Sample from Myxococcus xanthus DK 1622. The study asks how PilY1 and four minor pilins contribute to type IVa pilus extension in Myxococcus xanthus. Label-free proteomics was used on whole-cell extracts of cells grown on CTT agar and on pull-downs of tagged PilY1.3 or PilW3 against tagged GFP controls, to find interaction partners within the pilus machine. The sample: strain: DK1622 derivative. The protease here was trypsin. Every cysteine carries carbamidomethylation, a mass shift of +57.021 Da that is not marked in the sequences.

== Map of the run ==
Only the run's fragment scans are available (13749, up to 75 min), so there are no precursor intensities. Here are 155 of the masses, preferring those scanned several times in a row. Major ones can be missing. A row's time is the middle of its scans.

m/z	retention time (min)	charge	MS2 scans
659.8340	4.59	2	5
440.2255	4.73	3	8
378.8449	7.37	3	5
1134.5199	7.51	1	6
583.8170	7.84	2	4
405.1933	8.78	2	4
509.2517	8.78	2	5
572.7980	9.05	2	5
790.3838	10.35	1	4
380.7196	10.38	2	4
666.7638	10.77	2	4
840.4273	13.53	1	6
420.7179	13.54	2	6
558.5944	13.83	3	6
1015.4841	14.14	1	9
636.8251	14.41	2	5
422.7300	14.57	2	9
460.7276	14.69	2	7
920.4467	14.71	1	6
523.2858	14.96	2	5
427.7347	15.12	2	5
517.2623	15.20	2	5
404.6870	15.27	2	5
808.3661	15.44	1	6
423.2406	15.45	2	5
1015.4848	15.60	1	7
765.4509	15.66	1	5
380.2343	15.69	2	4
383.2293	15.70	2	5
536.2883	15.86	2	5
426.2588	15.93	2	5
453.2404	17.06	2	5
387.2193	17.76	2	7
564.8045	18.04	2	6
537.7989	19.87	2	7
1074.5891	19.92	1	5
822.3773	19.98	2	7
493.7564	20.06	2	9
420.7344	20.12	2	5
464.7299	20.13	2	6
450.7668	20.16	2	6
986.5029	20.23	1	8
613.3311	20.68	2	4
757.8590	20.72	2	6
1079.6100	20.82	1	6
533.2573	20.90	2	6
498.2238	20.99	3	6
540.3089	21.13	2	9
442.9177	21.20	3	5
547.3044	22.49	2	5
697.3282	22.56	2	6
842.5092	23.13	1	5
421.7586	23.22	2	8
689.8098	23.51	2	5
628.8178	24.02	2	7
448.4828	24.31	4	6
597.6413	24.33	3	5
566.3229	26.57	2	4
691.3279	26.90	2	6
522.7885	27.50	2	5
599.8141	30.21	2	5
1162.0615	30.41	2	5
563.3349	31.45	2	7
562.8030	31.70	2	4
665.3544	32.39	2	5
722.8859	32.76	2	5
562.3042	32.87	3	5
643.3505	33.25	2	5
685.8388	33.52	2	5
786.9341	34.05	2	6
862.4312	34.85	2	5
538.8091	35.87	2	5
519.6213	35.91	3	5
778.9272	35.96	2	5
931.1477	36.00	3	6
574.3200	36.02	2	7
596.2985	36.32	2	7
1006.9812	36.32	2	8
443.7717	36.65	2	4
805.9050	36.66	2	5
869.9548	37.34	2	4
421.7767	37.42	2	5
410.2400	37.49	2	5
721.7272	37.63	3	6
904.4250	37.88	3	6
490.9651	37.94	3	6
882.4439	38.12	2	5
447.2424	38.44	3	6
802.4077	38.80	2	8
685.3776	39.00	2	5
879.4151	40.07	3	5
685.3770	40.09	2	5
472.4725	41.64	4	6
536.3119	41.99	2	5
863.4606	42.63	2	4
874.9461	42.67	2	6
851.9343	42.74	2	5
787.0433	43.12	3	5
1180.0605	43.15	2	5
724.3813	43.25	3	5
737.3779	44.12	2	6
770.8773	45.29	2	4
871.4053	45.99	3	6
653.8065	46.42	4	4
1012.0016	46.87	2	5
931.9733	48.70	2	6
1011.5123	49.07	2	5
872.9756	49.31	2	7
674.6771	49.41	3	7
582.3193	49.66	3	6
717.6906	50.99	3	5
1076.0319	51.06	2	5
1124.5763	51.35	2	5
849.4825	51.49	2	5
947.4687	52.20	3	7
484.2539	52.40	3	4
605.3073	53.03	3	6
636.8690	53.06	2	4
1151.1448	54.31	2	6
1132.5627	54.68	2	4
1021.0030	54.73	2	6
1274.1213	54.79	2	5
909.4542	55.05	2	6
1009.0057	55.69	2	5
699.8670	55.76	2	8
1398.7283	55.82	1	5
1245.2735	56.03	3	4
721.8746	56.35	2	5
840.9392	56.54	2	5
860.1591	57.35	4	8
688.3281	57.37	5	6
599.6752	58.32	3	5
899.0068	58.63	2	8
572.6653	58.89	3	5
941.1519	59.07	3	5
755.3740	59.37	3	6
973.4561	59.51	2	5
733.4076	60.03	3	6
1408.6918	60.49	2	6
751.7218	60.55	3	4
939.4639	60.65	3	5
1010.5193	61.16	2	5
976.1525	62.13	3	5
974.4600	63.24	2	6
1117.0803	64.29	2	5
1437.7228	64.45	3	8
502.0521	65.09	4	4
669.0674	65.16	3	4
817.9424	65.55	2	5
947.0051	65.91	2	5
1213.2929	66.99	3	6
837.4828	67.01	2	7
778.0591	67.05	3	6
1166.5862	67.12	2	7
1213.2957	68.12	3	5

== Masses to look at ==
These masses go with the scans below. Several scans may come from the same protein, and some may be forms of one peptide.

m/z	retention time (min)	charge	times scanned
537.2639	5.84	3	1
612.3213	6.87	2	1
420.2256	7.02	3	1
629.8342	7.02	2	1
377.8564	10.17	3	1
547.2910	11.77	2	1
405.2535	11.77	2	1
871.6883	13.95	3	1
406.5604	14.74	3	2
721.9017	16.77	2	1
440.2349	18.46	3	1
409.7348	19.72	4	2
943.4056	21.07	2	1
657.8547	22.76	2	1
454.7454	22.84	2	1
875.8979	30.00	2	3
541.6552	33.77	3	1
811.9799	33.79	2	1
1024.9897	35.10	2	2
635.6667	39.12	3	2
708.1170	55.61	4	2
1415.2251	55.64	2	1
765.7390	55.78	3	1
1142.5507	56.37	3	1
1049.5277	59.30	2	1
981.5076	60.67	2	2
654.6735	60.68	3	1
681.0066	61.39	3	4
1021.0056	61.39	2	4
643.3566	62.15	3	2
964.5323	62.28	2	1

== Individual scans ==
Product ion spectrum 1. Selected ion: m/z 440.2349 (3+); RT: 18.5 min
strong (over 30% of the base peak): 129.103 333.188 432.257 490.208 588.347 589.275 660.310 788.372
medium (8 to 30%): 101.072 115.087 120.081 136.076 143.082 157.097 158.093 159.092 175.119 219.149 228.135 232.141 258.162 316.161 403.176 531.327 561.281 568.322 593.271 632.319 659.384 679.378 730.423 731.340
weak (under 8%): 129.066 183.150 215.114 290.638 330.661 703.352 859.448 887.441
Proposed peptide: RMDSVAAGVVTGR, probability 0.99
From: Peptidase, M50A (S2P protease) subfamily (MXAN_2557, Q1D997)
Peak identities: 101.072 AG-28 internal | 115.087 AA-28 internal | 129.066 AG internal | 129.103 GV-28 internal | 143.082 AA internal | 157.097 GV internal | 158.093 y1-17 | 175.119 y1 | 215.114 y2-17 | 228.135 AGV internal | 232.141 y2 | 316.161 y3-17 | 330.661 b6^2+ | 333.188 y3 | 403.176 b3 | 432.257 y4 | 490.208 b4 | 531.327 y5 | 561.281 a5 | 588.347 y6 | 589.275 b5 | 632.319 a6 | 659.384 y7 | 660.310 b6 | 730.423 y8 | 788.372 b8 | 859.448 a9 | 887.441 b9

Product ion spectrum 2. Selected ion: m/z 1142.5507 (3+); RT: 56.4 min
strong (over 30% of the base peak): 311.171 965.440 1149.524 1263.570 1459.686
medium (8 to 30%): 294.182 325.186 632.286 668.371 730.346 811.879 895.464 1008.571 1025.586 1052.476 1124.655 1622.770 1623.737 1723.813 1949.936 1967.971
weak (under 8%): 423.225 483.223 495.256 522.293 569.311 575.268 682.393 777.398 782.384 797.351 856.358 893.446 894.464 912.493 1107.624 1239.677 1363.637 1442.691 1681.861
Proposed peptide: QSKPNIMLLVDTSGSMTYPVNPSPACDVEFK, probability 0.99
From: Adventurous gliding motility protein CglB (cglB, Q1D7V5)
Peak identities: 294.182 y2 | 311.171 PVN internal | 325.186 PNI internal | 423.225 y3 | 483.223 y8^2+ | 495.256 PVNPS internal | 522.293 y4 | 569.311 PNIML internal | 575.268 y10^2+ | 632.286 y11^2+ | 668.371 b6 | 682.393 PNIMLL internal | 730.346 y13^2+ | 777.398 b15-18^2+ | 782.384 b7-17 | 797.351 y6 | 811.879 y14^2+ | 893.446 b17-18^2+ | 895.464 b8-17 | 912.493 b8 | 965.440 y8 | 1008.571 b9-17 | 1025.586 b9 | 1052.476 y9 | 1107.624 b10-17 | 1124.655 b10 | 1149.524 y10 | 1239.677 b11 | 1263.570 y11 | 1459.686 y13 | 1622.770 y14 | 1723.813 y15 | 1949.936 b18-17

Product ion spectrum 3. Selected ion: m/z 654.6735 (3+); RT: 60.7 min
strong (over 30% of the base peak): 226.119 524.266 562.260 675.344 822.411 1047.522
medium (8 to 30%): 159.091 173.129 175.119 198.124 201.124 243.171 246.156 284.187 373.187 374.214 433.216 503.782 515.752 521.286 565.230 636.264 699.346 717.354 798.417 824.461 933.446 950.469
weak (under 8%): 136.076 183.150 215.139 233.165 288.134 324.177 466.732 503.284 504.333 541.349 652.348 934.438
Proposed peptide: WTTLQSVVPQFLENSGR, probability 0.99
From: Adventurous gliding motility protein CglB (cglB, Q1D7V5)
Peak identities: 159.091 immonium W | 175.119 y1 | 198.124 PQ-28 internal | 215.139 TL internal | 226.119 PQ internal | 288.134 b2 | 373.187 PQF internal | 433.216 y4 | 466.732 y8-18^2+ | 515.752 y9-17^2+ | 524.266 y9^2+ | 562.260 y5 | 675.344 y6 | 699.346 b6-18 | 717.354 b6 | 798.417 b7-18 | 822.411 y7 | 933.446 y8-17 | 950.469 y8 | 1047.522 y9

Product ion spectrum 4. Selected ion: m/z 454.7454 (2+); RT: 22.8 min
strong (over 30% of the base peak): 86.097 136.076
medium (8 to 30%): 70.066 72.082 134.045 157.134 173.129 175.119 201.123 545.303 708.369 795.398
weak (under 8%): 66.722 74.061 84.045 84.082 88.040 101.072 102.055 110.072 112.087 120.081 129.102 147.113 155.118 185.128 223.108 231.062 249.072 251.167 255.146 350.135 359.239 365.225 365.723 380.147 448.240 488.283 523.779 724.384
Proposed peptide: LSYGELAR, probability 0.99
From: Non-ribosomal peptide synthase/polyketide synthase (MXAN_4299, Q1D4E9)
Peak identities: 84.045 immonium E-18 | 86.097 immonium L/I | 102.055 immonium E | 112.087 immonium R-17 | 136.076 immonium Y | 157.134 LA-28 internal | 173.129 a2 | 175.119 y1 | 185.128 LA internal | 201.123 b2 | 350.135 YGE internal | 359.239 y3 | 488.283 y4 | 545.303 y5 | 708.369 y6 | 795.398 y7

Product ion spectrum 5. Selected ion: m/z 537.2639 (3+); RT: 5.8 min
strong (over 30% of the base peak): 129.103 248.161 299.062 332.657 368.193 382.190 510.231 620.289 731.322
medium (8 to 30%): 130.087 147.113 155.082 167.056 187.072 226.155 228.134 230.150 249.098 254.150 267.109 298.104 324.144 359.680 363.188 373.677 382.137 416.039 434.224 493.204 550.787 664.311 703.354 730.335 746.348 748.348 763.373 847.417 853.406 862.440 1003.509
Proposed peptide: KDEHPGVVQGEADTK, probability 0.99
From: Non-ribosomal peptide synthase/polyketide synthase (MXAN_4299, Q1D4E9)
Peak identities: 129.103 y1-18 | 130.087 y1-17 | 147.113 y1 | 155.082 PG internal | 187.072 GE internal | 228.134 VQ internal | 230.150 y2-18 | 248.161 y2 | 249.098 EH-18 internal | 254.150 PGV internal | 267.109 EH internal | 324.144 b6-17^2+ | 332.657 b6^2+ | 363.188 y3 | 373.677 b7-17^2+ | 382.137 DEH internal | 382.190 b7^2+ | 434.224 y4 | 493.204 b4-17 | 510.231 b4 | 550.787 y11^2+ | 620.289 y6 | 664.311 b6 | 730.335 y7-18 | 731.322 y7-17 | 746.348 b7-17 | 748.348 y7 | 763.373 b7 | 847.417 y8 | 862.440 b8 | 1003.509 y10

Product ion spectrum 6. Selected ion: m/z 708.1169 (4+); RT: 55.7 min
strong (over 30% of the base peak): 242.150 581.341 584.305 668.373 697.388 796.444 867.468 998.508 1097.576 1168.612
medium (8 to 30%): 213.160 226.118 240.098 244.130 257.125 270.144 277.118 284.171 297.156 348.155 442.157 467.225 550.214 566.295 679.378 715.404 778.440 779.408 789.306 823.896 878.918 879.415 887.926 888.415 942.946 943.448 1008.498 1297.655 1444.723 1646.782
Proposed peptide: AATASTVLVLQQSDFEAVMAQSPSLHK, probability 0.99
From: Cyclic nucleotide-binding domain protein (MXAN_6248, Q1CYZ6)
Peak identities: 213.160 VL internal | 226.118 b3-18 | 242.150 LQ internal | 244.130 b3 | 257.125 QQ internal | 277.118 FE internal | 284.171 y2 | 297.156 b4-18 | 348.155 FEA internal | 581.341 y5 | 584.305 b7-18 | 668.373 y6 | 697.388 b8-18 | 715.404 b8 | 779.408 y7-17 | 823.896 y15^2+ | 867.468 y8 | 878.918 y16-18^2+ | 879.415 y16-17^2+ | 887.926 y16^2+ | 942.946 y17-18^2+ | 943.448 y17-17^2+ | 998.508 y9 | 1008.498 y18^2+ | 1097.576 y10 | 1168.612 y11 | 1297.655 y12 | 1444.723 y13 | 1646.782 y15

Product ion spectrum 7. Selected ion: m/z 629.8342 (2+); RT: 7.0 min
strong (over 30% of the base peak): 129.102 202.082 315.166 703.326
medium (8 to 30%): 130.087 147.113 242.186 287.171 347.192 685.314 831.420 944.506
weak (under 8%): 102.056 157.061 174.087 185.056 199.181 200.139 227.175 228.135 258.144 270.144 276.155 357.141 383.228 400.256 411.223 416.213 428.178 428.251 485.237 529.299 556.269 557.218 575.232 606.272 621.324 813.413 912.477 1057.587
Proposed peptide: SNIIKPGSDAEK, probability 0.99
From: Cyclic nucleotide-binding domain protein (MXAN_6248, Q1CYZ6)
Peak identities: 102.056 immonium E | 129.102 y1-18 | 130.087 y1-17 | 147.113 y1 | 174.087 a2 | 185.056 b2-17 | 199.181 II-28 internal | 200.139 NI-28 internal | 202.082 b2 | 227.175 II internal | 228.135 NI internal | 242.186 IK internal | 258.144 y2-18 | 276.155 y2 | 287.171 a3 | 315.166 b3 | 347.192 y3 | 357.141 PGSD internal | 400.256 a4 | 411.223 b4-17 | 416.213 y8^2+ | 428.178 PGSDA internal | 428.251 b4 | 529.299 y10^2+ | 557.218 PGSDAE internal | 606.272 y6 | 621.324 prec-17^2+ | 685.314 y7-18 | 703.326 y7 | 813.413 y8-18 | 831.420 y8 | 912.477 b9 | 944.506 y9 | 1057.587 y10

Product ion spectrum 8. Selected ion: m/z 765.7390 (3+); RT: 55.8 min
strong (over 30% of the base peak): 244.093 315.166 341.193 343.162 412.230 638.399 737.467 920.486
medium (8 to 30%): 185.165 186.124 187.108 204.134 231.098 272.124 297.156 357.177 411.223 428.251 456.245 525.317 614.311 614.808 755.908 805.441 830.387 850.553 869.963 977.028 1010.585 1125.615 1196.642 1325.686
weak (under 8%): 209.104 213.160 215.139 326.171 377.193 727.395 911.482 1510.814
Proposed peptide: AGDVITEVGKEADCIVLIAHGK, probability 0.99
From: Cyclic nucleotide-binding domain protein (MXAN_6248, Q1CYZ6)
Peak identities: 185.165 VI-28 internal | 186.124 y2-18 | 187.108 y2-17 | 204.134 y2 | 209.104 AH internal | 213.160 VI internal | 215.139 IT internal | 231.098 TE internal | 244.093 b3 | 272.124 GDV internal | 315.166 a4 | 341.193 y3 | 343.162 b4 | 412.230 y4 | 428.251 a5 | 456.245 b5 | 525.317 y5 | 638.399 y6 | 727.395 y13^2+ | 737.467 y7 | 755.908 y14^2+ | 805.441 y15^2+ | 850.553 y8 | 869.963 y16^2+ | 911.482 y17-18^2+ | 920.486 y17^2+ | 977.028 y18^2+ | 1010.585 y9 | 1125.615 y10 | 1196.642 y11 | 1325.686 y12 | 1510.814 y14

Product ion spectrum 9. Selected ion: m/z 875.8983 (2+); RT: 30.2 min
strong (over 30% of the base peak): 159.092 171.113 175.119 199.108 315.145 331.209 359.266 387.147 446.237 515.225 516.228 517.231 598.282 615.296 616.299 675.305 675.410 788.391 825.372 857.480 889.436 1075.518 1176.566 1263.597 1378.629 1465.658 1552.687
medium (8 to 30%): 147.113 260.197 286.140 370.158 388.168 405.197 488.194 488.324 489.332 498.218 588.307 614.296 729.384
Proposed peptide: TPSSDSTWTLNDDGVR, probability 0.99
From: Adventurous gliding motility protein CglB (cglB, Q1D7V5)
Peak identities: 159.092 immonium W | 171.113 a2 | 175.119 y1 | 199.108 b2 | 286.140 b3 | 331.209 y3 | 446.237 y4 | 675.305 y6 | 788.391 y7 | 825.372 y15^2+ | 889.436 y8 | 1075.518 y9 | 1176.566 y10 | 1263.597 y11 | 1378.629 y12 | 1465.658 y13 | 1552.687 y14

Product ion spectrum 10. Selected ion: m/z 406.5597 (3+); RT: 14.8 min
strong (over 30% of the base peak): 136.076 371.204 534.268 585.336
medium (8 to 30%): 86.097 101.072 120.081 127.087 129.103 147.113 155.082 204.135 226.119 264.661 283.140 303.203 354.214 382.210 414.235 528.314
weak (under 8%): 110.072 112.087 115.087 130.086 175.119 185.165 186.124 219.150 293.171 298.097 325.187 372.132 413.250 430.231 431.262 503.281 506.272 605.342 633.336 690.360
Proposed peptide: RVDYVGPQVGK, probability 0.99
From: Protein-export membrane protein SecF (secF, Q1D3B7)
Peak identities: 101.072 immonium Q | 112.087 immonium R-17 | 120.081 b2-17^2+ | 127.087 GP-28 internal | 129.103 y1-18 | 130.086 y1-17 | 136.076 immonium Y | 147.113 y1 | 155.082 GP internal | 186.124 y2-18 | 204.135 y2 | 226.119 PQ internal | 264.661 y5^2+ | 283.140 GPQ internal | 293.171 y6^2+ | 303.203 y3 | 325.187 PQV internal | 371.204 b3 | 382.210 VGPQ internal | 413.250 y4-18 | 414.235 y4-17 | 431.262 y4 | 506.272 a4 | 528.314 y5 | 534.268 b4 | 585.336 y6 | 605.342 a5 | 633.336 b5 | 690.360 b6

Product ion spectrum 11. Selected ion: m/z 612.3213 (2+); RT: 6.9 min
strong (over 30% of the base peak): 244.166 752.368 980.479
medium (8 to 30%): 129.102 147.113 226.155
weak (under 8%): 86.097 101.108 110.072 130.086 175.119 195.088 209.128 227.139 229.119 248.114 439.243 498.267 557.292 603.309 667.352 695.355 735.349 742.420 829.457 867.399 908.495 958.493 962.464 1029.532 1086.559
Proposed peptide: LDGPQRPTDPK, probability 0.90
From: Adventurous gliding motility protein CglB (cglB, Q1D7V5)
Peak identities: 86.097 immonium L/I | 101.108 immonium K | 129.102 y1-18 | 130.086 y1-17 | 147.113 y1 | 226.155 y2-18 | 227.139 y2-17 | 229.119 b2 | 244.166 y2 | 439.243 GPQR internal | 498.267 y9^2+ | 557.292 y5 | 667.352 b6 | 962.464 b9-18 | 980.479 b9
Probably co-isolated: HGAESPSVAAAAR, 2+, precursor 612.31. Ions: 175.119 y1 | 195.088 b2 | 742.420 y8 | 829.457 y9 | 958.493 y10 | 1029.532 y11 | 1086.559 y12

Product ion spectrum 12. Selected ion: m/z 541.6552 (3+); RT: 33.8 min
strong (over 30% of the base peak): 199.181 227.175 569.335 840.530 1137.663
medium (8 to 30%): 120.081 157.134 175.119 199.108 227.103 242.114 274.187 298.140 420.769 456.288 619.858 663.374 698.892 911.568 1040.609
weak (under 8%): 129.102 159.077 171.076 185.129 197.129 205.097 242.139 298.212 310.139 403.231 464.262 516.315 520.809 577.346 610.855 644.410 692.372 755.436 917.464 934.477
Proposed peptide: ILASTPEAPVKIEVR, probability 0.99
From: Adventurous gliding motility protein CglB (cglB, Q1D7V5)
Peak identities: 157.134 LA-28 internal | 159.077 AS internal | 175.119 y1 | 185.129 LA internal | 197.129 PV internal | 199.108 TP internal | 199.181 a2 | 227.103 PE internal | 227.175 b2 | 274.187 y2 | 298.140 PEA internal | 298.212 b3 | 403.231 y3 | 420.769 y7^2+ | 456.288 y8^2+ | 516.315 y4 | 520.809 y9^2+ | 569.335 y10^2+ | 619.858 y11^2+ | 644.410 y5 | 663.374 y12^2+ | 698.892 y13^2+ | 755.436 y14^2+ | 840.530 y7 | 911.568 y8 | 1040.609 y9 | 1137.663 y10

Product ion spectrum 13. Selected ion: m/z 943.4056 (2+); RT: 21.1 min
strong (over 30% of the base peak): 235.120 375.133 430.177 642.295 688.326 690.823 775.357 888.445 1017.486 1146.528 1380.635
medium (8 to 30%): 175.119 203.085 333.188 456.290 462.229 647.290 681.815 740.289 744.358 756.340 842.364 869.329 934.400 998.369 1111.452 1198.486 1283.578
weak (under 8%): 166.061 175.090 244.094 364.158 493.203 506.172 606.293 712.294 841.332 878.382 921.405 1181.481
Proposed peptide: MAGDMPHEELSPEEASR, probability 0.99
From: Peptidase, M50A (S2P protease) subfamily (MXAN_2557, Q1D997)
Peak identities: 175.090 a2 | 175.119 y1 | 203.085 b2 | 235.120 PH internal | 244.094 AGD internal | 333.188 y3 | 364.158 PHE internal | 375.133 b4 | 462.229 y4 | 493.203 PHEE internal | 506.172 b5 | 642.295 y11^2+ | 681.815 y12-18^2+ | 688.326 y6 | 690.823 y12^2+ | 712.294 a7 | 740.289 b7 | 756.340 y13^2+ | 775.357 y7 | 841.332 a8 | 842.364 y15^2+ | 869.329 b8 | 888.445 y8 | 934.400 prec-18^2+ | 998.369 b9 | 1017.486 y9 | 1111.452 b10 | 1146.528 y10 | 1198.486 b11 | 1283.578 y11 | 1380.635 y12

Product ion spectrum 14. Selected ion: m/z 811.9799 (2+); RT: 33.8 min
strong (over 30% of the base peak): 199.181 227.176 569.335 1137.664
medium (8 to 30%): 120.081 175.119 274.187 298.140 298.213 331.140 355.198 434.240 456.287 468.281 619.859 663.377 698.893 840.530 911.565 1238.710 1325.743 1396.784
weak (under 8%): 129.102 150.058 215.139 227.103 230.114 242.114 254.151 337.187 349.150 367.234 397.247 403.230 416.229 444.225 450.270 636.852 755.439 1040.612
Same neutral mass as scan 12, at another charge and at about the same time. Recurring here: scan 12's y8^2+, y9, y10, y10^2+, y11^2+, y12^2+, y13^2+ and y14^2+.
Proposed peptide: ILASTPEAPVKIEVR, probability 0.99
From: Adventurous gliding motility protein CglB (cglB, Q1D7V5)
Peak identities: 175.119 y1 | 199.181 a2 | 227.103 PE internal | 227.176 b2 | 274.187 y2 | 298.140 PEA internal | 298.213 b3 | 367.234 b4-18 | 403.230 y3 | 456.287 y8^2+ | 468.281 b5-18 | 569.335 y10^2+ | 619.859 y11^2+ | 663.377 y12^2+ | 698.893 y13^2+ | 755.439 y14^2+ | 840.530 y7 | 911.565 y8 | 1040.612 y9 | 1137.664 y10 | 1238.710 y11 | 1325.743 y12 | 1396.784 y13

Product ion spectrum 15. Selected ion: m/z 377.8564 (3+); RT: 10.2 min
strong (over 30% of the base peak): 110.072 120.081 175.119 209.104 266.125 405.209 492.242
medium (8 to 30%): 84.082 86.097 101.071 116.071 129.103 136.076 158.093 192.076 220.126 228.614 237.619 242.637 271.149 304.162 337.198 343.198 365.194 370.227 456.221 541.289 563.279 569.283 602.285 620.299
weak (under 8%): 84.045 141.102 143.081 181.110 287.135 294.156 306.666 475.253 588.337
Proposed peptide: AHGVFGASTER, probability 0.99
From: TonB dependent receptor (MXAN_5023, Q1D2E5)
Peak identities: 84.045 immonium E-18 | 110.072 immonium H | 120.081 immonium F | 158.093 y1-17 | 175.119 y1 | 181.110 a2 | 209.104 b2 | 237.619 y4-18^2+ | 266.125 b3 | 287.135 y2-17 | 294.156 HGV internal | 304.162 y2 | 337.198 a4 | 365.194 b4 | 405.209 y3 | 492.242 y4 | 541.289 a6 | 563.279 y5 | 569.283 b6 | 602.285 y6-18 | 620.299 y6

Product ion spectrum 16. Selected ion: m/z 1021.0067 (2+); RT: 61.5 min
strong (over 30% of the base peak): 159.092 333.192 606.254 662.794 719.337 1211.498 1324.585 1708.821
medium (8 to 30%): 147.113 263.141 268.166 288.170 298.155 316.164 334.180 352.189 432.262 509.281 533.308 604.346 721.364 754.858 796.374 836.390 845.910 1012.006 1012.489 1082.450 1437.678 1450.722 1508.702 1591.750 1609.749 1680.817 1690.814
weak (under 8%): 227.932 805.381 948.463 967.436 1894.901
Proposed peptide: RGPPTPDDMDELLATVWK, probability 0.99
From: Cyclic nucleotide-binding domain protein (MXAN_6248, Q1CYZ6)
Peak identities: 147.113 y1 | 159.092 immonium W | 316.164 y2-17 | 333.192 y2 | 432.262 y3 | 509.281 b5 | 533.308 y4 | 604.346 y5 | 606.254 b11^2+ | 662.794 b12^2+ | 719.337 b13^2+ | 721.364 b7 | 754.858 b14^2+ | 796.374 b15-18^2+ | 805.381 b15^2+ | 836.390 b8 | 845.910 b16-18^2+ | 967.436 b9 | 1012.006 prec-18^2+ | 1012.489 prec-17^2+ | 1082.450 b10 | 1211.498 b11 | 1324.585 b12 | 1437.678 b13 | 1508.702 b14 | 1591.750 b15-18 | 1609.749 b15 | 1680.817 a16 | 1690.814 b16-18 | 1708.821 b16 | 1894.901 b17

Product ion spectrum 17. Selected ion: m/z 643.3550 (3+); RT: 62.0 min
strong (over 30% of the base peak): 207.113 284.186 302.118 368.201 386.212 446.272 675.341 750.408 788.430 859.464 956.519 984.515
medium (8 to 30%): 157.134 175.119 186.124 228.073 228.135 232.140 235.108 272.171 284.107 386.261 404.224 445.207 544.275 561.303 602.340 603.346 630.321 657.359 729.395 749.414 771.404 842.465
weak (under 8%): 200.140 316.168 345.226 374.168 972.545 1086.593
Proposed peptide: GKPFAEVINIAINDTLGR, probability 0.90
From: Protein-export membrane protein SecF (secF, Q1D3B7)
Peak identities: 175.119 y1 | 186.124 b2 | 200.140 IN-28 internal | 207.113 b4-17^2+ | 228.135 IN internal | 232.140 y2 | 316.168 PFA internal | 345.226 y3 | 445.207 PFAE internal | 446.272 y4 | 544.275 y5-17 | 561.303 y5 | 630.321 b6 | 657.359 PFAEVI internal | 675.341 y6 | 729.395 b7 | 771.404 y7-17 | 788.430 y7 | 842.465 b8 | 859.464 y8 | 956.519 b9 | 972.545 y9 | 1086.593 y10

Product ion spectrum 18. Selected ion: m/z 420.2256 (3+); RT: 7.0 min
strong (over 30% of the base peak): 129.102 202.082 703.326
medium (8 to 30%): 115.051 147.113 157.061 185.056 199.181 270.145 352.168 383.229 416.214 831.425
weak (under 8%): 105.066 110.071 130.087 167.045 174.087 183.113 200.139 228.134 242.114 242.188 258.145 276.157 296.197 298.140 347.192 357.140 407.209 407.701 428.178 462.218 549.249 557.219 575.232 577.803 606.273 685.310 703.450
Same neutral mass as scan 7, in a different charge state and at about the same time. The peaks in common include scan 7's b2, y1, y2, y3, y6, y7, y8 and y8^2+.
Proposed peptide: SNIIKPGSDAEK, probability 0.99
From: Cyclic nucleotide-binding domain protein (MXAN_6248, Q1CYZ6)
Peak identities: 129.102 y1-18 | 130.087 y1-17 | 147.113 y1 | 174.087 a2 | 185.056 b2-17 | 200.139 NI-28 internal | 202.082 b2 | 228.134 NI internal | 242.114 PGS internal | 242.188 IK internal | 258.145 y2-18 | 276.157 y2 | 298.140 b3-17 | 347.192 y3 | 352.168 y7^2+ | 357.140 PGSD internal | 407.209 y8-18^2+ | 407.701 y8-17^2+ | 416.214 y8^2+ | 428.178 PGSDA internal | 462.218 y4 | 549.249 y5 | 557.219 PGSDAE internal | 577.803 y11-17^2+ | 606.273 y6 | 685.310 y7-18 | 703.326 y7 | 831.425 y8

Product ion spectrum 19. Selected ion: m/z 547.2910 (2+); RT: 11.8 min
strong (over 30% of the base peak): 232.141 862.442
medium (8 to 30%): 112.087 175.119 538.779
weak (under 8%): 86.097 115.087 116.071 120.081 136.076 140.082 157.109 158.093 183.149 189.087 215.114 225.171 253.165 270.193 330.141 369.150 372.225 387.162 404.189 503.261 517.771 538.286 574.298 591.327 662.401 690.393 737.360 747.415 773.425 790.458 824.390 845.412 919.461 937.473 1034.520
Proposed peptide: RLSYAVGDGR, probability 0.99
From: Cyclic nucleotide-binding domain protein (MXAN_6248, Q1CYZ6)
Peak identities: 86.097 immonium L/I | 112.087 immonium R-17 | 136.076 immonium Y | 157.109 y1-18 | 158.093 y1-17 | 175.119 y1 | 215.114 y2-17 | 232.141 y2 | 253.165 b2-17 | 270.193 b2 | 330.141 y3-17 | 387.162 y4-17 | 404.189 y4 | 503.261 y5 | 538.286 prec-18^2+ | 538.779 prec-17^2+ | 574.298 y6 | 591.327 b5 | 662.401 a6 | 690.393 b6 | 737.360 y7 | 747.415 b7 | 824.390 y8 | 845.412 b8-17 | 862.442 b8 | 919.461 b9 | 937.473 y9

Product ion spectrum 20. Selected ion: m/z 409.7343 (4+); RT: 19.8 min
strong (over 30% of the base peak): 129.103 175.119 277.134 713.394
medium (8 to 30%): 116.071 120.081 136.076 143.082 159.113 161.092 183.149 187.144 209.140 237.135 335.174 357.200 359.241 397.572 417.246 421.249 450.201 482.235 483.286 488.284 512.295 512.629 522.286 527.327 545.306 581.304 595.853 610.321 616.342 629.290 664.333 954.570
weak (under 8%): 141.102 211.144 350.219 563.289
Proposed peptide: TSGSIHVLKPAQLER, probability 0.99
From: TonB dependent receptor (MXAN_5023, Q1D2E5)
Peak identities: 161.092 a2 | 175.119 y1 | 209.140 HV-28 internal | 237.135 HV internal | 350.219 IHV internal | 357.200 y6^2+ | 397.572 y10^3+ | 417.246 y3 | 421.249 y7^2+ | 483.286 y13^3+ | 512.295 y14^3+ | 512.629 y14^3+ iso1 | 527.327 y9^2+ | 545.306 y4 | 595.853 y10^2+ | 616.342 y5 | 713.394 y6 | 954.570 y8

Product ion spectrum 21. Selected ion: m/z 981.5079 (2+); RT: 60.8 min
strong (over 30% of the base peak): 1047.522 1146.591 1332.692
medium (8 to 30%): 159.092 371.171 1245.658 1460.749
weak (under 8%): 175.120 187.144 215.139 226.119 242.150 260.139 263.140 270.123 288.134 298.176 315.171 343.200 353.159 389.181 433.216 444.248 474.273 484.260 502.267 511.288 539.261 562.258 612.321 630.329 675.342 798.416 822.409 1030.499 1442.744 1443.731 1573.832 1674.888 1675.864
The same neutral mass as scan 3, at another charge and at about the same time. Recurring here: that scan's b2, y1, y4, y5, y6, y7 and y9.
Proposed peptide: WTTLQSVVPQFLENSGR, probability 0.99
From: Adventurous gliding motility protein CglB (cglB, Q1D7V5)
Peak identities: 159.092 immonium W | 175.120 y1 | 187.144 TL-28 internal | 215.139 TL internal | 226.119 PQ internal | 242.150 LQ internal | 260.139 a2 | 270.123 b2-18 | 288.134 b2 | 343.200 TLQ internal | 371.171 b3-18 | 389.181 b3 | 433.216 y4 | 444.248 TTLQ internal | 474.273 a4 | 484.260 b4-18 | 502.267 b4 | 562.258 y5 | 630.329 b5 | 675.342 y6 | 798.416 b7-18 | 822.409 y7 | 1030.499 y9-17 | 1047.522 y9 | 1146.591 y10 | 1245.658 y11 | 1332.692 y12 | 1442.744 y13-18 | 1443.731 y13-17 | 1460.749 y13 | 1573.832 y14 | 1674.888 y15

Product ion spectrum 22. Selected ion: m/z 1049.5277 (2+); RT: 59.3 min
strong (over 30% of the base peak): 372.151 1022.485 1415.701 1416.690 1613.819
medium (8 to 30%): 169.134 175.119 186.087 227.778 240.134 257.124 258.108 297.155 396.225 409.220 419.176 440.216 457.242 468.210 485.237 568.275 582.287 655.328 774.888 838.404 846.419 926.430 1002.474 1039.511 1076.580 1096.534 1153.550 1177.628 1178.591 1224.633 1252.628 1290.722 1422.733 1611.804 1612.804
Proposed peptide: PGGARDEGSVLGGVGLGSLLGDD, probability 0.90
From: TIGR00266 family protein (MXAN_0412, Q1DF90)
Peak identities: 186.087 GGA internal | 419.176 y4 | 568.275 b13-18^2+ | 655.328 b15^2+ | 774.888 b18-18^2+ | 846.419 y9 | 926.430 b10 | 1022.485 b11-17 | 1039.511 b11 | 1096.534 b12 | 1153.550 b13 | 1224.633 a14 | 1252.628 b14 | 1422.733 b16

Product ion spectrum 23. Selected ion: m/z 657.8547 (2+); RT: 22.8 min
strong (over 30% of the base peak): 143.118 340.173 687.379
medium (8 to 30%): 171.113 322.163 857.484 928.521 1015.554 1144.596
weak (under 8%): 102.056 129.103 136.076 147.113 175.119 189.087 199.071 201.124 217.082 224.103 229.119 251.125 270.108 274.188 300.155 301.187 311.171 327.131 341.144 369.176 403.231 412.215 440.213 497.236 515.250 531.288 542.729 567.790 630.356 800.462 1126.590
Proposed peptide: AVESAGIGVQEVR, probability 0.99
From: Protein-export membrane protein SecF (secF, Q1D3B7)
Peak identities: 102.056 immonium E | 143.118 a2 | 171.113 b2 | 175.119 y1 | 189.087 ES-28 internal | 199.071 ES-18 internal | 201.124 VE-28 internal | 217.082 ES internal | 229.119 VE internal | 274.188 y2 | 300.155 b3 | 369.176 b4-18 | 403.231 y3 | 440.213 b5-18 | 497.236 b6-18 | 515.250 b6 | 531.288 y4 | 630.356 y5 | 687.379 y6 | 800.462 y7 | 857.484 y8 | 928.521 y9 | 1015.554 y10 | 1126.590 y11-18 | 1144.596 y11

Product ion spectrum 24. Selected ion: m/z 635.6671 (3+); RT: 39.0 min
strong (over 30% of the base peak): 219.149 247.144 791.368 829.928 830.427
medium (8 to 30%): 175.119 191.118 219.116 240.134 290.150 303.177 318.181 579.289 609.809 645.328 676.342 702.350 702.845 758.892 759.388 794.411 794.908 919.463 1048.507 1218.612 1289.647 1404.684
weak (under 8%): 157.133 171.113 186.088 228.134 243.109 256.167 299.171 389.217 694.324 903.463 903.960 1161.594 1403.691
Proposed peptide: VFAALNAGLEKPDFEQR, probability 0.99
From: Protein-export membrane protein SecF (secF, Q1D3B7)
Peak identities: 171.113 GL internal | 175.119 y1 | 186.088 NA internal | 219.149 a2 | 228.134 LN internal | 243.109 NAG internal | 247.144 b2 | 256.167 AAL internal | 290.150 y4^2+ | 299.171 ALN internal | 303.177 y2 | 318.181 b3 | 389.217 b4 | 579.289 y4 | 609.809 y10^2+ | 645.328 y11^2+ | 702.350 y12^2+ | 702.845 y12^2+ iso1 | 758.892 y13^2+ | 759.388 y13^2+ iso1 | 791.368 y6 | 794.411 y14^2+ | 794.908 y14^2+ iso1 | 829.928 y15^2+ | 830.427 y15^2+ iso1 | 903.463 y16^2+ | 903.960 y16^2+ iso1 | 919.463 y7 | 1048.507 y8 | 1161.594 y9 | 1218.612 y10 | 1289.647 y11 | 1403.691 y12 | 1404.684 y12 iso1

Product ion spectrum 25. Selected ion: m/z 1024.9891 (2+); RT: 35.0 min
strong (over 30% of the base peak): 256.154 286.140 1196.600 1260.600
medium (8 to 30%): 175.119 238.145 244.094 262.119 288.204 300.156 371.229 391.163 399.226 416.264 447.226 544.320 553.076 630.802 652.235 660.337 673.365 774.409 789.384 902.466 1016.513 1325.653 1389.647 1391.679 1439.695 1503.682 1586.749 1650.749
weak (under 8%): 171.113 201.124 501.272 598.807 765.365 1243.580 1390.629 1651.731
Proposed peptide: VADLFNEPM(ox)NQTEQQLR, probability 0.99
From: Cyclic nucleotide-binding domain protein (MXAN_6248, Q1CYZ6)
Peak identities: 171.113 b2 | 175.119 y1 | 244.094 NE internal | 262.119 FN internal | 286.140 b3 | 288.204 y2 | 300.156 ADL internal | 371.229 a4 | 391.163 FNE internal | 399.226 b4 | 416.264 y3 | 447.226 ADLF internal | 544.320 y4 | 598.807 y10-64^2+ | 630.802 y10^2+ | 660.337 b6 | 673.365 y5 | 774.409 y6 | 789.384 b7 | 902.466 y7 | 1016.513 y8 | 1196.600 y10-64 | 1243.580 y10-17 | 1260.600 y10 | 1325.653 y11-64 | 1389.647 y11 | 1439.695 y12-64 | 1503.682 y12 | 1586.749 y13-64 | 1650.749 y13

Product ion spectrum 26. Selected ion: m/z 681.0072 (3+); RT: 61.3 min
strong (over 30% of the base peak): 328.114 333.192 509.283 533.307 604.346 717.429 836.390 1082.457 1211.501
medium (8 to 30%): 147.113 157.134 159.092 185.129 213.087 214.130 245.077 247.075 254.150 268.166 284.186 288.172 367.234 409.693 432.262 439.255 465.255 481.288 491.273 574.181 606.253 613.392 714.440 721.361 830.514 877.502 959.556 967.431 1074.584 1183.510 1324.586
Same neutral mass as scan 16, at another charge and at about the same time. The peaks in common include that scan's b11, b11^2+, b12, y1, y2, y3, y4 and y5.
Proposed peptide: RGPPTPDDMDELLATVWK, probability 0.99
From: Cyclic nucleotide-binding domain protein (MXAN_6248, Q1CYZ6)
Peak identities: 147.113 y1 | 157.134 LA-28 internal | 159.092 immonium W | 185.129 LA internal | 213.087 PD internal | 214.130 b2 | 245.077 DE internal | 247.075 DM internal | 328.114 PDD internal | 333.192 y2 | 409.693 b8-18^2+ | 432.262 y3 | 481.288 a5 | 491.273 b5-18 | 509.283 b5 | 533.307 y4 | 574.181 PDDMD internal | 604.346 y5 | 606.253 b11^2+ | 717.429 y6 | 721.361 b7 | 830.514 y7 | 836.390 b8 | 959.556 y8 | 967.431 b9 | 1074.584 y9 | 1082.457 b10 | 1183.510 a11 | 1211.501 b11 | 1324.586 b12

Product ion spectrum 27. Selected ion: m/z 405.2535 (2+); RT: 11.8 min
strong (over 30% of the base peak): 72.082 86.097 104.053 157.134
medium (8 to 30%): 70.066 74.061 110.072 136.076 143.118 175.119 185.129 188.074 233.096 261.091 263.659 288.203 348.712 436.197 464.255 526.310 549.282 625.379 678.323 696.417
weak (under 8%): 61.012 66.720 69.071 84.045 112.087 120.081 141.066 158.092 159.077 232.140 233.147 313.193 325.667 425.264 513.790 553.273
Proposed peptide: IAVTHLR, probability 0.99
From: Methyltransferase type 12 domain-containing protein (MXAN_0512, Q1DEZ2)
Peak identities: 72.082 immonium V | 74.061 immonium T | 86.097 immonium L/I | 110.072 immonium H | 112.087 immonium R-17 | 157.134 a2 | 158.092 y1-17 | 175.119 y1 | 185.129 b2 | 263.659 y4^2+ | 288.203 y2 | 313.193 y5^2+ | 348.712 y6^2+ | 425.264 y3 | 526.310 y4 | 625.379 y5 | 696.417 y6

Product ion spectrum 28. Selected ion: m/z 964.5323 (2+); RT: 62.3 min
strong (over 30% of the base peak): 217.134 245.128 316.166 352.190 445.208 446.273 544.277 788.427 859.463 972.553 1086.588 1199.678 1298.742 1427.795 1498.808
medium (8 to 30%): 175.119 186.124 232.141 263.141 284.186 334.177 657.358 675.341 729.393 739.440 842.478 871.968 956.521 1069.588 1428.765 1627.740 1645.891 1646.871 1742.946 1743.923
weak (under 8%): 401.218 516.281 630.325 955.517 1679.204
Same neutral mass as scan 17, at another charge and at about the same time. The peaks in common include that scan's y1, y2, y4, y6, y7, y8, y9 and y10.
Proposed peptide: GKPFAEVINIAINDTLGR, probability 0.99
From: Protein-export membrane protein SecF (secF, Q1D3B7)
Peak identities: 175.119 y1 | 186.124 b2 | 217.134 PF-28 internal | 232.141 y2 | 245.128 PF internal | 316.166 PFA internal | 445.208 PFAE internal | 446.273 y4 | 544.277 y5-17 | 630.325 b6 | 657.358 PFAEVI internal | 675.341 y6 | 729.393 b7 | 788.427 y7 | 842.478 b8 | 859.463 y8 | 871.968 y16^2+ | 956.521 b9 | 972.553 y9 | 1086.588 y10 | 1199.678 y11 | 1298.742 y12 | 1427.795 y13 | 1645.891 y15 | 1742.946 y16

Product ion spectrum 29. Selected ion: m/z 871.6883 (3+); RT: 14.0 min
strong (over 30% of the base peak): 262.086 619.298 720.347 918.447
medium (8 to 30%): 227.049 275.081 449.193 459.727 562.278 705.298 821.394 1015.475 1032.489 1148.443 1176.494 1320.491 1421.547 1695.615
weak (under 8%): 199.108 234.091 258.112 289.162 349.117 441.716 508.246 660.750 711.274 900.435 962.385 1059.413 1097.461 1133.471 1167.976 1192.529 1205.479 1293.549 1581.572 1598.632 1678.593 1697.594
Proposed peptide: TCSAERPCGEGDTCNPTTGLCNR, probability 0.99
From: Adventurous gliding motility protein CglB (cglB, Q1D7V5)
Peak identities: 199.108 PT internal | 234.091 a2 | 262.086 b2 | 275.081 CN internal | 289.162 y2 | 349.117 b3 | 449.193 y3 | 459.727 y8^2+ | 562.278 y4 | 619.298 y5 | 660.750 b12^2+ | 705.298 b6 | 711.274 b13^2+ | 720.347 y6 | 821.394 y7 | 900.435 y8-18 | 918.447 y8 | 962.385 b8 | 1032.489 y9 | 1097.461 y19^2+ | 1148.443 b10 | 1167.976 y21-17^2+ | 1176.494 y21^2+ | 1192.529 y10 | 1320.491 b12 | 1421.547 b13 | 1581.572 b14 | 1678.593 b15-17 | 1695.615 b15

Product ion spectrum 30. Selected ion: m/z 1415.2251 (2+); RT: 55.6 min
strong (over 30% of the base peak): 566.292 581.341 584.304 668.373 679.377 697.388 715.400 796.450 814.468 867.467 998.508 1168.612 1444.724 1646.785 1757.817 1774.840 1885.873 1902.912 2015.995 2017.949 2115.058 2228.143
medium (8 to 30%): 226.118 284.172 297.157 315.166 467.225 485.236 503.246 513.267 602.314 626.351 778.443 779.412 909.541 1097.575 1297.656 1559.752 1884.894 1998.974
The same neutral mass as scan 6, in a different charge state and at about the same time. Recurring here: that scan's y6, y8, y9, y10, y11, y12, y13 and y15.
Proposed peptide: AATASTVLVLQQSDFEAVMAQSPSLHK, probability 0.99
From: Cyclic nucleotide-binding domain protein (MXAN_6248, Q1CYZ6)
Peak identities: 226.118 b3-18 | 284.172 y2 | 297.157 b4-18 | 315.166 b4 | 485.236 b6-18 | 503.246 b6 | 581.341 y5 | 584.304 b7-18 | 602.314 b7 | 668.373 y6 | 697.388 b8-18 | 715.400 b8 | 779.412 y7-17 | 796.450 b9-18 | 814.468 b9 | 867.467 y8 | 909.541 b10-18 | 998.508 y9 | 1097.575 y10 | 1168.612 y11 | 1297.656 y12 | 1444.724 y13 | 1559.752 y14 | 1646.785 y15 | 1757.817 y16-17 | 1774.840 y16 | 1884.894 y17-18 | 1885.873 y17-17 | 1902.912 y17 | 1998.974 y18-17 | 2015.995 y18 | 2115.058 y19 | 2228.143 y20

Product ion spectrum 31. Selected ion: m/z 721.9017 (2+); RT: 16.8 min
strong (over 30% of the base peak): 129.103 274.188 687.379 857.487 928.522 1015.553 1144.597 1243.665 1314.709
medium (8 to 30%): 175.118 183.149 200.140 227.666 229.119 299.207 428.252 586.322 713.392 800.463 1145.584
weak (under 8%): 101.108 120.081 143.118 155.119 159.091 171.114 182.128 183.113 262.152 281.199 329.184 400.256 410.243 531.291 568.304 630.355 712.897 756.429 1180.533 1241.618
Relative to scan 23, this peptide measures about 128.09 Da heavier. Recurring here: scan 23's y4, y5, y6, y7, y8, y9, y10 and y11. Moved by the same mass: that scan's b2 to 299.207 (b3 here), b3 to 428.252 (b4 here).
Proposed peptide: KAVESAGIGVQEVR, probability 0.99
From: Protein-export membrane protein SecF (secF, Q1D3B7)
Peak identities: 101.108 a1 | 143.118 AV-28 internal | 171.114 AV internal | 175.118 y1 | 182.128 b2-18 | 183.113 b2-17 | 200.140 b2 | 229.119 VE internal | 274.188 y2 | 281.199 b3-18 | 299.207 b3 | 329.184 SAGI internal | 400.256 a4 | 410.243 b4-18 | 428.252 b4 | 531.291 y4 | 568.304 b6-18 | 586.322 b6 | 630.355 y5 | 687.379 y6 | 712.897 prec-18^2+ | 713.392 prec-17^2+ | 756.429 b8 | 800.463 y7 | 857.487 y8 | 928.522 y9 | 1015.553 y10 | 1144.597 y11 | 1243.665 y12 | 1314.709 y13

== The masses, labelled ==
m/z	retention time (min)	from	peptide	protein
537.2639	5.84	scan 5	KDEHPGVVQGEADTK	Non-ribosomal peptide synthase/polyketide synthase (Q1D4E9)
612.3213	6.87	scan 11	LDGPQRPTDPK	cglB
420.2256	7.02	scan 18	SNIIKPGSDAEK	Cyclic nucleotide-binding domain protein (Q1CYZ6)
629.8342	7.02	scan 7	SNIIKPGSDAEK	Cyclic nucleotide-binding domain protein (Q1CYZ6)
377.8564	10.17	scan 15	AHGVFGASTER	TonB dependent receptor (Q1D2E5)
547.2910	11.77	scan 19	RLSYAVGDGR	Cyclic nucleotide-binding domain protein (Q1CYZ6)
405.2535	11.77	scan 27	IAVTHLR	Methyltransferase type 12 domain-containing protein (Q1DEZ2)
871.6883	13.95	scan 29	TCSAERPCGEGDTCNPTTGLCNR	cglB
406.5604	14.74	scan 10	RVDYVGPQVGK	secF
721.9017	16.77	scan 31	KAVESAGIGVQEVR	secF
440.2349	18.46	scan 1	RMDSVAAGVVTGR	Peptidase, M50A (S2P protease) subfamily (Q1D997)
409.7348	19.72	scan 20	TSGSIHVLKPAQLER	TonB dependent receptor (Q1D2E5)
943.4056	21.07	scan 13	MAGDMPHEELSPEEASR	Peptidase, M50A (S2P protease) subfamily (Q1D997)
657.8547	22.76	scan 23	AVESAGIGVQEVR	secF
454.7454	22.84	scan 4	LSYGELAR	Non-ribosomal peptide synthase/polyketide synthase (Q1D4E9)
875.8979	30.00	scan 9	TPSSDSTWTLNDDGVR	cglB
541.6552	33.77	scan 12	ILASTPEAPVKIEVR	cglB
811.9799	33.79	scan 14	ILASTPEAPVKIEVR	cglB
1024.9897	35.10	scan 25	VADLFNEPM(ox)NQTEQQLR	Cyclic nucleotide-binding domain protein (Q1CYZ6)
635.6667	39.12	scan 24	VFAALNAGLEKPDFEQR	secF
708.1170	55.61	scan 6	AATASTVLVLQQSDFEAVMAQSPSLHK	Cyclic nucleotide-binding domain protein (Q1CYZ6)
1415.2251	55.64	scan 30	AATASTVLVLQQSDFEAVMAQSPSLHK	Cyclic nucleotide-binding domain protein (Q1CYZ6)
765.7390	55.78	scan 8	AGDVITEVGKEADCIVLIAHGK	Cyclic nucleotide-binding domain protein (Q1CYZ6)
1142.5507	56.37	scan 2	QSKPNIMLLVDTSGSMTYPVNPSPACDVEFK	cglB
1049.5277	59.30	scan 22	PGGARDEGSVLGGVGLGSLLGDD	TIGR00266 family protein (Q1DF90)
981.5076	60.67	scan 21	WTTLQSVVPQFLENSGR	cglB
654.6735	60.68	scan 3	WTTLQSVVPQFLENSGR	cglB
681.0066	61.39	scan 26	RGPPTPDDMDELLATVWK	Cyclic nucleotide-binding domain protein (Q1CYZ6)
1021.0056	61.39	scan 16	RGPPTPDDMDELLATVWK	Cyclic nucleotide-binding domain protein (Q1CYZ6)
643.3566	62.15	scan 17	GKPFAEVINIAINDTLGR	secF
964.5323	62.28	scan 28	GKPFAEVINIAINDTLGR	secF

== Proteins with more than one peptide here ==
- Scans 1 and 13: 2 peptides of Peptidase, M50A (S2P protease) subfamily (MXAN_2557, Q1D997). These scans cover residues 80-96 and 283-295 of its 555 residues.
- Scans 2, 3, 9, 11, 12, 14, 21 and 29: 6 peptides of Adventurous gliding motility protein CglB (cglB, Q1D7V5). These scans cover residues 46-76, 97-113, 298-320, 352-362, 373-388 and 397-411 of its 416 residues.
- Scans 4 and 5: 2 peptides of Non-ribosomal peptide synthase/polyketide synthase (MXAN_4299, Q1D4E9). These scans cover residues 563-570 and 1660-1674 of its 2973 residues.
- Scans 6, 7, 8, 16, 18, 19, 25, 26 and 30: 6 peptides of Cyclic nucleotide-binding domain protein (MXAN_6248, Q1CYZ6). These scans cover residues 2-13, 63-72, 118-139, 181-207, 269-285 and 321-338 of its 469 residues.
- Scans 10, 17, 23, 24, 28 and 31: 5 peptides of Protein-export membrane protein SecF (secF, Q1D3B7). These scans cover residues 144-157, 181-208 and 298-315 of its 392 residues.
- Scans 15 and 20: 2 peptides of TonB dependent receptor (MXAN_5023, Q1D2E5). These scans cover residues 121-135 and 256-266 of its 802 residues.